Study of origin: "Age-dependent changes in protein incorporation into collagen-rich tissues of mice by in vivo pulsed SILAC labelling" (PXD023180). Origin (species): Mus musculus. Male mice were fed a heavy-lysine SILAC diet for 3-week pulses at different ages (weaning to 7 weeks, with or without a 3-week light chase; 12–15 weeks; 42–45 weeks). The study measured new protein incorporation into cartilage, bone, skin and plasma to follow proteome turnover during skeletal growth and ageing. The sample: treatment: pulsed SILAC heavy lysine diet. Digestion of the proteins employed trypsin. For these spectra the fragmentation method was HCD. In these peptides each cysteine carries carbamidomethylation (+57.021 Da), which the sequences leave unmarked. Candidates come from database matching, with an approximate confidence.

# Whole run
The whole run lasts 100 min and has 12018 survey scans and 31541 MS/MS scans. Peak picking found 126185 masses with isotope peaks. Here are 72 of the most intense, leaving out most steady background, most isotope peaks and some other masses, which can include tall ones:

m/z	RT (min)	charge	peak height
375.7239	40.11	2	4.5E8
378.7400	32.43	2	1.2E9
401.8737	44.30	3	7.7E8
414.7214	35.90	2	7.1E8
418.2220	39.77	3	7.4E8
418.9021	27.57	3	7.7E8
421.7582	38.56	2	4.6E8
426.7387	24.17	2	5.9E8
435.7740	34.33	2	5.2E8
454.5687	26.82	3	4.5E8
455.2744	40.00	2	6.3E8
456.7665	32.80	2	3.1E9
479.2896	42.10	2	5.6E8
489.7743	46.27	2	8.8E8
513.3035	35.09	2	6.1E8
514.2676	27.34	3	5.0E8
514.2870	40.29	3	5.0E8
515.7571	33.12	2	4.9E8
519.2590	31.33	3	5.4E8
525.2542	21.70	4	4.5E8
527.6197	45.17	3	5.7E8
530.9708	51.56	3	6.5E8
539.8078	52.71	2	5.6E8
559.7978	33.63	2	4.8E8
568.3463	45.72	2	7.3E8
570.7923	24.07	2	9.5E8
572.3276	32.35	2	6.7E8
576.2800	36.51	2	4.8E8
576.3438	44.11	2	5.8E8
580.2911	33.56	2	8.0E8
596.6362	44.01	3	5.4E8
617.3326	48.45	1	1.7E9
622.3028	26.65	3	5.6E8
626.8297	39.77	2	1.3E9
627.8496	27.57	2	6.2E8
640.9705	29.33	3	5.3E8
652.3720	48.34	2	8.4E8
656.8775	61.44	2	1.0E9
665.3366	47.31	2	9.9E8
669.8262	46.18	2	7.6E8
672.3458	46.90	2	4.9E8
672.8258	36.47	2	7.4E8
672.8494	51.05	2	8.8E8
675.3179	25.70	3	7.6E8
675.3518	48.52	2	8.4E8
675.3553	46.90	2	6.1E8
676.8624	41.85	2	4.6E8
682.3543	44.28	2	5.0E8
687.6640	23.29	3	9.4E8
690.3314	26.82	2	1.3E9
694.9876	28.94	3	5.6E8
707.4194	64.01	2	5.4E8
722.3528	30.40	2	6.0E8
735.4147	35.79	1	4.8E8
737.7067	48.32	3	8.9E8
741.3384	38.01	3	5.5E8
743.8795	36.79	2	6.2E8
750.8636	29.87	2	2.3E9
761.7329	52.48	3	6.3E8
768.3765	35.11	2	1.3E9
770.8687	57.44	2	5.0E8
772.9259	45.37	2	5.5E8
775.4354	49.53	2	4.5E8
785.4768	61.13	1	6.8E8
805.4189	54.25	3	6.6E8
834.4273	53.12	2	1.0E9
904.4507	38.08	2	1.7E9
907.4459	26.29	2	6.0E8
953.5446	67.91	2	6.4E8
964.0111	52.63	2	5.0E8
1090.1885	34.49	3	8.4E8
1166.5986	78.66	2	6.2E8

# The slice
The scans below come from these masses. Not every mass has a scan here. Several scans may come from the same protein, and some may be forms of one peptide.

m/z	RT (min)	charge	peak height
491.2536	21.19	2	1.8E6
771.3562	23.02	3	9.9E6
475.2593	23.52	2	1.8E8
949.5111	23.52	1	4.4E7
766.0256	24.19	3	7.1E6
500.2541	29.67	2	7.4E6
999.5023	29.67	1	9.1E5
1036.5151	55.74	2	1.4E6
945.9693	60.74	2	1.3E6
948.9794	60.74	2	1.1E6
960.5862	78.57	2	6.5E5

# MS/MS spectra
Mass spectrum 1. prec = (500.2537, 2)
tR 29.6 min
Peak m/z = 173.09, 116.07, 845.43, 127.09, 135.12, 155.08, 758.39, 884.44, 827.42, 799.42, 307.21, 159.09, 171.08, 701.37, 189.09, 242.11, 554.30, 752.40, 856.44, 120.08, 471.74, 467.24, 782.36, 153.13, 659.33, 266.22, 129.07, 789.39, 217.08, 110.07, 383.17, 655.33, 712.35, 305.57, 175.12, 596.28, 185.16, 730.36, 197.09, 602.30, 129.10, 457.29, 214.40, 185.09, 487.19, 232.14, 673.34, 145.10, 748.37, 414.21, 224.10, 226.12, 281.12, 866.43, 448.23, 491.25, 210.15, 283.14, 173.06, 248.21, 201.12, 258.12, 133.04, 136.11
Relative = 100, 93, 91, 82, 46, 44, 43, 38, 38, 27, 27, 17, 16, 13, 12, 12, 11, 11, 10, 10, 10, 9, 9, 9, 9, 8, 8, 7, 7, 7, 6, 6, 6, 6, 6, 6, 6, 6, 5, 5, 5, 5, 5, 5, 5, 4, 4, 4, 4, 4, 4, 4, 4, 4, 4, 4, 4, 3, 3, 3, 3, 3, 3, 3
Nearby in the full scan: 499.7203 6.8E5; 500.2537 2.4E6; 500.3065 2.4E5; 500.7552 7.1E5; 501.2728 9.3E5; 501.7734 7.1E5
Proposed sequence: GPSGFRGPAGP 99%
Protein: Collagen alpha-1(III) chain (Col3a1, P08121)
Annotated peaks:
  116.07 y1 +P
  173.09 y2 +G
  554.30 y6
  701.37 y7 +F
  758.39 y8 +G
  845.43 y9 +S
  471.74 y10^2 +P
  155.08 b2 +GP
  242.11 b3 +S
  602.30 b6 +GFR
  659.33 b7 +G
  827.42 b9 +PA
  414.21 b9^2
  884.44 b10 +G
  226.12 y3-H2O
  224.10 b3-H2O
  281.12 b4-H2O
  866.43 b10-H2O
  127.09 a2
  799.42 a9
  856.44 a10
  491.25 p-H2O^2
  129.07 AG internal
  185.09 PS internal
  283.14 GPAG internal
  448.23 SGFR internal
  120.08 imm(F)

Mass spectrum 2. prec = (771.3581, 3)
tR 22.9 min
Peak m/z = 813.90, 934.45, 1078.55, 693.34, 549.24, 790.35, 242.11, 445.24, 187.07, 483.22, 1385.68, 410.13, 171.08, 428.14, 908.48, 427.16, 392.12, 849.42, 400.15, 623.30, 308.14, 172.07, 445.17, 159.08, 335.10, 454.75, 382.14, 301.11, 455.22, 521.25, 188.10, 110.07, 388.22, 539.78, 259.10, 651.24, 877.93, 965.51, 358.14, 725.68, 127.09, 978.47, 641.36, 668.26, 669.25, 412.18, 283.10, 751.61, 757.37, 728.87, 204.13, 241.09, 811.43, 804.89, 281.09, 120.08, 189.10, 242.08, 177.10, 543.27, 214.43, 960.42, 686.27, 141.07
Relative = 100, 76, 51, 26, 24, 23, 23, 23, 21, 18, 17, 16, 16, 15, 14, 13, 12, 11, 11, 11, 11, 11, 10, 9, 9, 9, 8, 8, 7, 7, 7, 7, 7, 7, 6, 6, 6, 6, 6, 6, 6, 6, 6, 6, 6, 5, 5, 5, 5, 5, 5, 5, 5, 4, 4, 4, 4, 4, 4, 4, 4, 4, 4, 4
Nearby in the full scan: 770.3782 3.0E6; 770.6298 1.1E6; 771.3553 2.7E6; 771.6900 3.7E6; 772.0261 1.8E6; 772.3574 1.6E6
Proposed sequence: GENGSP[Oxidation]GAP[Oxidation]GAP[Oxidation]GHP[Oxidation]GPP[Oxidation]GPVGPSGK 75%
Protein: Collagen alpha-1(III) chain (Col3a1, P08121), if the peptide is right
Annotated peaks:
  204.13 y2 +GK
  388.22 y4 +PS
  445.24 y5 +G
  641.36 y7 +PV
  811.43 y9 +P[Oxidation]G
  908.48 y10 +P
  454.75 y10^2
  965.51 y11 +G
  1078.55 y12 +P[Oxidation]
  539.78 y12^2
  1385.68 y15 +P[Oxidation]GH
  693.34 y15^2
  728.87 y16^2 +A
  757.37 y17^2 +G
  813.90 y18^2 +P[Oxidation]
  849.42 y19^2 +A
  877.93 y20^2 +G
  187.07 b2 +GE
  301.11 b3 +N
  358.14 b4 +G
  445.17 b5 +S
  686.27 b8 +P[Oxidation]GA
  804.89 y18-H2O^2
  283.10 b3-H2O
  427.16 b5-H2O
  428.14 b5-NH3
  668.26 b8-H2O
  669.25 b8-NH3
  159.08 a2
  171.08 P[Oxidation]G internal
  172.07 NG internal
  241.09 NGS-H2O internal
  242.11 P[Oxidation]GA internal
  259.10 NGS internal
  308.14 P[Oxidation]GH internal
  412.18 P[Oxidation]GAP[Oxidation]G internal
  483.22 P[Oxidation]GAP[Oxidation]GA internal
  549.24 P[Oxidation]GAP[Oxidation]GH internal
  110.07 imm(H)

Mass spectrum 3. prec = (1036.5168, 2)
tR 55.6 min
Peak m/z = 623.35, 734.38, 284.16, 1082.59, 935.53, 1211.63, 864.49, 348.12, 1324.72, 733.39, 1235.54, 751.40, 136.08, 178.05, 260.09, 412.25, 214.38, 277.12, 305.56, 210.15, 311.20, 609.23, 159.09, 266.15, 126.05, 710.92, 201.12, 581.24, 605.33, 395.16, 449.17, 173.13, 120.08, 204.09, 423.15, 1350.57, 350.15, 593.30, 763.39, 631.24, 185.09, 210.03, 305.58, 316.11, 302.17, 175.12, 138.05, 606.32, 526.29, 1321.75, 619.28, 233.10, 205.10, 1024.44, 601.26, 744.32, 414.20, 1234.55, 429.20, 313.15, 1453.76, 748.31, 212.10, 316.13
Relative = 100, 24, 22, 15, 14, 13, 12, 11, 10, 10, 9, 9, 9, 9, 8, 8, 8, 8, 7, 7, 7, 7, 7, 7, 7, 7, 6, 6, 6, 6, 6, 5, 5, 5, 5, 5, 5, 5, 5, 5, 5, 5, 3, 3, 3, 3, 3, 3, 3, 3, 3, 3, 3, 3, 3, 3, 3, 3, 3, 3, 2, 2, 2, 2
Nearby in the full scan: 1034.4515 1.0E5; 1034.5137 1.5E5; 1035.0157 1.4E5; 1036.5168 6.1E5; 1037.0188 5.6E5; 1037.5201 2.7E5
Proposed sequence: VTTMDAELEFAIQPNTTGK[Label:13C(6)] 99%
Protein: Moesin (Msn, P26041) (or a close relative)
Annotated peaks:
  210.15 y2 +GK[Label:13C(6)]
  311.20 y3 +T
  412.25 y4 +T
  526.29 y5 +N
  623.35 y6 +P
  751.40 y7 +Q
  864.49 y8 +I
  935.53 y9 +A
  1082.59 y10 +F
  1211.63 y11 +E
  606.32 y11^2
  1324.72 y12 +L
  1453.76 y13 +E
  201.12 b2 +VT
  302.17 b3 +T
  619.28 b6 +MDA
  748.31 b7 +E
  605.33 y6-H2O
  733.39 y7-H2O
  734.38 y7-NH3
  284.16 b3-H2O
  601.26 b6-H2O
  173.13 a2
  205.10 TM-CO internal
  212.10 PN internal
  233.10 TM internal
  277.12 EF internal
  313.15 PNT internal
  316.11 DAE internal
  348.12 TMD internal
  414.20 PNTT internal
  429.20 DAEL internal
  449.17 TTMD internal
  120.08 imm(F)

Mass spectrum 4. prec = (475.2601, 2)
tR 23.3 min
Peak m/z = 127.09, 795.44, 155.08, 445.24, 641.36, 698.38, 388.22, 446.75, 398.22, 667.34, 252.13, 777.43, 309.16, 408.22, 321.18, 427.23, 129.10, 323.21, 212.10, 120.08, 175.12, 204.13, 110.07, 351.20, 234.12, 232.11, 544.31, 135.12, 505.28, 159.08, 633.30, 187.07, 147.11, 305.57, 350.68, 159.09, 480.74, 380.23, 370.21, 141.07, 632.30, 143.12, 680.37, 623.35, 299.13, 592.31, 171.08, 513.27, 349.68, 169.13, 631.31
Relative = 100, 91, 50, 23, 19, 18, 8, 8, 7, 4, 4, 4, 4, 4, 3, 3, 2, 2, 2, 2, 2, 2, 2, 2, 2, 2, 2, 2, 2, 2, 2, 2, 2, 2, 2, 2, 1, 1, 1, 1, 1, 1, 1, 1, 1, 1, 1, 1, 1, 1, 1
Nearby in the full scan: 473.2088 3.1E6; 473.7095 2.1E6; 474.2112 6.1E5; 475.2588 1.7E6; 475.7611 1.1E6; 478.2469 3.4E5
Proposed sequence: GPPGPVGPSGK 99%
Protein: Collagen alpha-1(III) chain (Col3a1, P08121) (or a close relative)
Annotated peaks:
  147.11 y1 +K
  204.13 y2 +G
  388.22 y4 +PS
  445.24 y5 +G
  544.31 y6 +V
  641.36 y7 +P
  321.18 y7^2
  698.38 y8 +G
  795.44 y9 +P
  398.22 y9^2
  446.75 y10^2 +P
  155.08 b2 +GP
  252.13 b3 +P
  309.16 b4 +G
  505.28 b6 +PV
  129.10 y1-H2O
  370.21 y4-H2O
  427.23 y5-H2O
  623.35 y7-H2O
  680.37 y8-H2O
  777.43 y9-H2O
  234.12 b3-H2O
  127.09 a2
  299.13 GPSG internal
  351.20 PGPV internal
  408.22 PGPVG internal

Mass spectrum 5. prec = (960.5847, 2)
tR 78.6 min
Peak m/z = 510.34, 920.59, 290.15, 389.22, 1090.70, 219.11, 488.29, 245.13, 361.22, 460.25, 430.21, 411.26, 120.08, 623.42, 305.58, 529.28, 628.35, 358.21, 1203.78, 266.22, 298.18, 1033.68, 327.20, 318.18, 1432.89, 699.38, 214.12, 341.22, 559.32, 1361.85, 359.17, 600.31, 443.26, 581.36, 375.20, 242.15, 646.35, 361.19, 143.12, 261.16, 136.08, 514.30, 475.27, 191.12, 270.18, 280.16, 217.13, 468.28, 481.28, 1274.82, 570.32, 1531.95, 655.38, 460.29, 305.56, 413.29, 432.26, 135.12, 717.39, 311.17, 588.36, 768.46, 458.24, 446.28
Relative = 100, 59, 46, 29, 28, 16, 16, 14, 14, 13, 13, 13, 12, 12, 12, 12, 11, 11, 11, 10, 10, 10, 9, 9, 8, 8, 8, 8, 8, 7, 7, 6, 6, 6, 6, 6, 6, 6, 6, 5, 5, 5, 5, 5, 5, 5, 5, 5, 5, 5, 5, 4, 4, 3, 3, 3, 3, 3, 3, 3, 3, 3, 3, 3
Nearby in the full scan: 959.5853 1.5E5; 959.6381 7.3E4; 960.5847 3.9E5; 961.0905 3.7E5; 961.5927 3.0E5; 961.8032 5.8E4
Proposed sequence: AFAVVASALGIPSLLPFLK[Label:13C(6)] 99%
Protein: Splicing factor 3B subunit 1 (Sf3b1, Q99NB9)
Annotated peaks:
  266.22 y2 +LK[Label:13C(6)]
  413.29 y3 +F
  510.34 y4 +P
  623.42 y5 +L
  920.59 y8 +PSL
  1033.68 y9 +I
  1090.70 y10 +G
  1203.78 y11 +L
  1274.82 y12 +A
  1361.85 y13 +S
  1432.89 y14 +A
  1531.95 y15 +V
  219.11 b2 +AF
  290.15 b3 +A
  389.22 b4 +V
  488.29 b5 +V
  559.32 b6 +A
  646.35 b7 +S
  717.39 b8 +A
  135.12 y1-H2O
  628.35 b7-H2O
  699.38 b8-H2O
  191.12 a2
  361.22 a4
  460.29 a5
  217.13 PF-CO internal
  242.15 ALG internal
  245.13 PF internal
  261.16 FL internal
  270.18 AVV internal
  280.16 IPS-H2O internal
  298.18 IPS internal
  318.18 FAV internal
  341.22 AVVA internal
  358.21 LPF internal
  411.26 IPSL internal
  655.38 PSLLPF internal
  120.08 imm(F)

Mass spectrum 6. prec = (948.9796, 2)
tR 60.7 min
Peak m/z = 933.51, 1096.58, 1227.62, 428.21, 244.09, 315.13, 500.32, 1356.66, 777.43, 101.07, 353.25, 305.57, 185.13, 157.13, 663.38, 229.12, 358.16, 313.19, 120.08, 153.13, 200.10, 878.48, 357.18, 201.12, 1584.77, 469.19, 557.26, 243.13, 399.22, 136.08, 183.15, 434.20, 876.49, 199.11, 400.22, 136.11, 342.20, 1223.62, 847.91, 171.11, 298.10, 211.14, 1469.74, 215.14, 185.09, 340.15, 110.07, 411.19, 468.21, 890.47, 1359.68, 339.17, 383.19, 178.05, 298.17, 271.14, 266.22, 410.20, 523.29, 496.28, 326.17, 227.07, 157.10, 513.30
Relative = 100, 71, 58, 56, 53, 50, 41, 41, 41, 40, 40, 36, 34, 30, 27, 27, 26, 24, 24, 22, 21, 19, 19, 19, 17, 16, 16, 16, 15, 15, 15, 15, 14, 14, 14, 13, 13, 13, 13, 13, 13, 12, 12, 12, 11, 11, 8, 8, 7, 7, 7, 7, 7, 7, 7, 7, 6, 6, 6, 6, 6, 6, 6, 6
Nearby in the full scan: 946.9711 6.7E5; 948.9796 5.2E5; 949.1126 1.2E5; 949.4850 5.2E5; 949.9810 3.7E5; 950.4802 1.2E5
Proposed sequence: IAQDLEMYGVNYFSIK[Label:13C(6)] 99%
Protein: Moesin (Msn, P26041)
Annotated peaks:
  153.13 y1 +K[Label:13C(6)]
  266.22 y2 +I
  353.25 y3 +S
  500.32 y4 +F
  663.38 y5 +Y
  777.43 y6 +N
  876.49 y7 +V
  933.51 y8 +G
  1096.58 y9 +Y
  1227.62 y10 +M
  1356.66 y11 +E
  1469.74 y12 +L
  1584.77 y13 +D
  185.13 b2 +IA
  313.19 b3 +Q
  428.21 b4 +D
  136.11 y1-NH3
  847.91 y14-H2O^2
  410.20 b4-H2O
  411.19 b4-NH3
  523.29 b5-H2O
  157.13 a2
  400.22 a4
  157.10 GV internal
  200.10 AQ internal
  201.12 SI internal
  215.14 LE-CO internal
  229.12 DL internal
  243.13 LE internal
  244.09 QD internal
  271.14 GVN internal
  315.13 AQD internal
  340.15 DLE-H2O internal
  357.18 QDL internal
  358.16 DLE internal
  434.20 YGVN internal
  101.07 imm(Q)
  120.08 imm(F)
  136.08 imm(Y)

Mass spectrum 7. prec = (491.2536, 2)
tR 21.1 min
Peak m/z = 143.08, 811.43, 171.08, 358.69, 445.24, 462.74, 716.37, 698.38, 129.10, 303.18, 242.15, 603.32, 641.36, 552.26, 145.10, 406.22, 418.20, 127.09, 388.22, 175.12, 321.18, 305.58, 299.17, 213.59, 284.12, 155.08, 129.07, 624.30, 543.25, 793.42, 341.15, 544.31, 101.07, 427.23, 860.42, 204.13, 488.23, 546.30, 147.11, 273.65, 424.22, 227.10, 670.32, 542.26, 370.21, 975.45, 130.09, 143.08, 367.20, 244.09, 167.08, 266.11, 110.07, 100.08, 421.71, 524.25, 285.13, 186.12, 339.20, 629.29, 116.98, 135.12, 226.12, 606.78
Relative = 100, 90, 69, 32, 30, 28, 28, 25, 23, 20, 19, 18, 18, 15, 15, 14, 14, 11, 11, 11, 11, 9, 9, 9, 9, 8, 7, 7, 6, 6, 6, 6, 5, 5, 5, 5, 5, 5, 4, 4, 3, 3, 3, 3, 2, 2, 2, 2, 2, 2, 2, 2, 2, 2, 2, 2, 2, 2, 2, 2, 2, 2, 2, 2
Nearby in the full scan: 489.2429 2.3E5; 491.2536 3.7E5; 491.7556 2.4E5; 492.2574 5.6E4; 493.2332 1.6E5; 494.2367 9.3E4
Against scan 4, this peptide measures about 31.99 Da heavier. Recurring here: scan 4's y1, y2, y4, y5, y6, y7, y7^2 and y8. Shifted by that mass, divided by the ion's charge: scan 4's b3 to 284.12, b4 to 341.15, y10^2 to 462.74.
Proposed sequence: GP[Oxidation]P[Oxidation]GPVGPSGK 90%
Protein: Collagen alpha-1(III) chain (Col3a1, P08121) (or a close relative)
Annotated peaks:
  147.11 y1 +K
  204.13 y2 +G
  388.22 y4 +PS
  445.24 y5 +G
  544.31 y6 +V
  641.36 y7 +P
  321.18 y7^2
  698.38 y8 +G
  811.43 y9 +P[Oxidation]
  406.22 y9^2
  462.74 y10^2 +P[Oxidation]
  171.08 b2 +GP[Oxidation]
  284.12 b3 +P[Oxidation]
  341.15 b4 +G
  129.10 y1-H2O
  130.09 y1-NH3
  186.12 y2-H2O
  370.21 y4-H2O
  427.23 y5-H2O
  793.42 y9-H2O
  266.11 b3-H2O
  143.08 a2
  127.09 GP-CO internal
  155.08 GP internal
  227.10 P[Oxidation]P[Oxidation] internal
  367.20 P[Oxidation]GPV internal
  424.22 P[Oxidation]GPVG internal

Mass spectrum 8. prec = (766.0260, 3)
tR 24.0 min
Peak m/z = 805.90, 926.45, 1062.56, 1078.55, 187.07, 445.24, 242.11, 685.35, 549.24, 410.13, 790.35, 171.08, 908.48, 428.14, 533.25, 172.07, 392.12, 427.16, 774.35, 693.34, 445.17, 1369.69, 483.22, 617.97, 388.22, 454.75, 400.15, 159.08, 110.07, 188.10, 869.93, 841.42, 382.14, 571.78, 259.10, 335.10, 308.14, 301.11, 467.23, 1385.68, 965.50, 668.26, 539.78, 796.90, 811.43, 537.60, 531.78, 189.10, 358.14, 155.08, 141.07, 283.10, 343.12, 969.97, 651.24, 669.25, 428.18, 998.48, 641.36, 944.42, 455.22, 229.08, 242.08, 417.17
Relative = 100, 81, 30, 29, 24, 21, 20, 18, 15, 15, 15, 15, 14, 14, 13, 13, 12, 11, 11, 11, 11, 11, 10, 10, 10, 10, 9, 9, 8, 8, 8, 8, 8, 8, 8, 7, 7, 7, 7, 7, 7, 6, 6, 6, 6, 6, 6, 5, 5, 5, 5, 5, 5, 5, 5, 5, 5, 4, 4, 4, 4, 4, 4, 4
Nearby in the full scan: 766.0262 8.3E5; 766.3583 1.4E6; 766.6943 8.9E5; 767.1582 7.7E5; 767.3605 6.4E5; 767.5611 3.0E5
Proposed sequence: GENGSP[Oxidation]GAP[Oxidation]GAPGHP[Oxidation]GPP[Oxidation]GPVGPSGK 30% / GENGSP[Oxidation]GAP[Oxidation]GAP[Oxidation]GHPGPP[Oxidation]GPVGPSGK 30% / GENGSP[Oxidation]GAPGAP[Oxidation]GHP[Oxidation]GPP[Oxidation]GPVGPSGK 15%
Protein: Collagen alpha-1(III) chain (Col3a1, P08121), if the peptide is right
Annotated peaks under the best match:
  388.22 y4
  445.24 y5 +G
  641.36 y7 +PV
  811.43 y9 +P[Oxidation]G
  908.48 y10 +P
  454.75 y10^2
  965.50 y11 +G
  1078.55 y12 +P[Oxidation]
  539.78 y12^2
  1369.69 y15 +PGH
  685.35 y15^2
  805.90 y18^2 +P[Oxidation]GA
  841.42 y19^2 +A
  869.93 y20^2 +G
  969.97 y22^2 +SP[Oxidation]
  998.48 y23^2 +G
  187.07 b2 +GE
  301.11 b3 +N
  358.14 b4 +G
  445.17 b5 +S
  796.90 y18-H2O^2
  283.10 b3-H2O
  427.16 b5-H2O
  428.14 b5-NH3
  668.26 b8-H2O
  669.25 b8-NH3
  159.08 a2
  417.17 a5
  155.08 PG internal
  171.08 P[Oxidation]G internal
  172.07 NG internal
  242.11 P[Oxidation]GA internal
  259.10 NGS internal
  308.14 GHP[Oxidation] internal
  483.22 P[Oxidation]GAP[Oxidation]GA internal
  533.25 P[Oxidation]GAPGH internal
  110.07 imm(H)

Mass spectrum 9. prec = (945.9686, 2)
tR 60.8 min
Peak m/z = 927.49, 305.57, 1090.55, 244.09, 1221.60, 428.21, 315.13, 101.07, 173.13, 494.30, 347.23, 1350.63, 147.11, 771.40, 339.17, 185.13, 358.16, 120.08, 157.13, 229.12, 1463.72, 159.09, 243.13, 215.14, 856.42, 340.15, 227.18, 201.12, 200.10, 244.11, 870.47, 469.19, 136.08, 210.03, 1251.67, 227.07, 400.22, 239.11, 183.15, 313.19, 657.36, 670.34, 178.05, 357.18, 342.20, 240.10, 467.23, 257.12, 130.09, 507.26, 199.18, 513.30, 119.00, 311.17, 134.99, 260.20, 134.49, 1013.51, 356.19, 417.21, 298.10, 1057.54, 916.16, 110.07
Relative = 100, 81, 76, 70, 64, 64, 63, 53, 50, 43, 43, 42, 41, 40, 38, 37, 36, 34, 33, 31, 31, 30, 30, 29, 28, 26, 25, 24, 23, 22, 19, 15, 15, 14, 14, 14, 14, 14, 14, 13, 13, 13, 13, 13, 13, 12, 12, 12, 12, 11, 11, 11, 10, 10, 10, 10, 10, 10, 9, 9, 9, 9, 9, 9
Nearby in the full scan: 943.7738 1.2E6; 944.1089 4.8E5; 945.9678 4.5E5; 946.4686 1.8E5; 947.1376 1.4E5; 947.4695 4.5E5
Against scan 6, this peptide measures about 6.02 Da lighter. Recurring here: scan 6's b2, b3 and b4. Shifted by that mass: scan 6's y1 to 147.11, y2 to 260.20, y3 to 347.23, y4 to 494.30, y5 to 657.36.
Proposed sequence: IAQDLEMYGVNYFSIK 99%
Protein: Moesin (Msn, P26041)
Annotated peaks:
  147.11 y1 +K
  260.20 y2 +I
  347.23 y3 +S
  494.30 y4 +F
  657.36 y5 +Y
  771.40 y6 +N
  870.47 y7 +V
  927.49 y8 +G
  1090.55 y9 +Y
  1221.60 y10 +M
  1350.63 y11 +E
  1463.72 y12 +L
  185.13 b2 +IA
  313.19 b3 +Q
  428.21 b4 +D
  670.34 b6 +LE
  130.09 y1-NH3
  157.13 a2
  400.22 a4
  173.13 SI-CO internal
  200.10 AQ internal
  201.12 SI internal
  215.14 LE-CO internal
  229.12 DL internal
  243.13 LE internal
  244.09 QD internal
  315.13 AQD internal
  340.15 DLE-H2O internal
  357.18 QDL internal
  358.16 DLE internal
  101.07 imm(Q)
  120.08 imm(F)
  136.08 imm(Y)

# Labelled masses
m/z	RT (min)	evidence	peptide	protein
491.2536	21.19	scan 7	GP[Oxidation]P[Oxidation]GPVGPSGK	Col3a1 (or a close relative)
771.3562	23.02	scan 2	GENGSP[Oxidation]GAP[Oxidation]GAP[Oxidation]GHP[Oxidation]GPP[Oxidation]GPVGPSGK (uncertain)	Col3a1, if the peptide is right
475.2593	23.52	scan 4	GPPGPVGPSGK	Col3a1 (or a close relative)
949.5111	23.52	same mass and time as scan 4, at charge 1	GPPGPVGPSGK	Col3a1 (or a close relative)
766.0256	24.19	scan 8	GENGSP[Oxidation]GAP[Oxidation]GAPGHP[Oxidation]GPP[Oxidation]GPVGPSGK (only a guess)	Col3a1, if the peptide is right
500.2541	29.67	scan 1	GPSGFRGPAGP	Col3a1
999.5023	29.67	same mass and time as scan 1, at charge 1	GPSGFRGPAGP	Col3a1
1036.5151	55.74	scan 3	VTTMDAELEFAIQPNTTGK[Label:13C(6)]	Msn (or a close relative)
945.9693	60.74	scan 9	IAQDLEMYGVNYFSIK	Msn
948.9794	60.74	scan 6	IAQDLEMYGVNYFSIK[Label:13C(6)]	Msn
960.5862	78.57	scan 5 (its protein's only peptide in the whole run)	AFAVVASALGIPSLLPFLK[Label:13C(6)]	Sf3b1 (rests on one peptide)

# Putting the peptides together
- Scans 1, 4 and 7: 2 peptides of Collagen alpha-1(III) chain (Col3a1, P08121). These scans cover residues 485-495 and 1049-1059 of its 1464 residues. 1 of the peptides could also come from a close relative. Scans 2 and 8 may belong here too.
- Scans 3, 6 and 9: 2 peptides of Moesin (Msn, P26041). These scans cover residues 9-27 and 194-209 of its 577 residues. 1 of the peptides could also come from a close relative.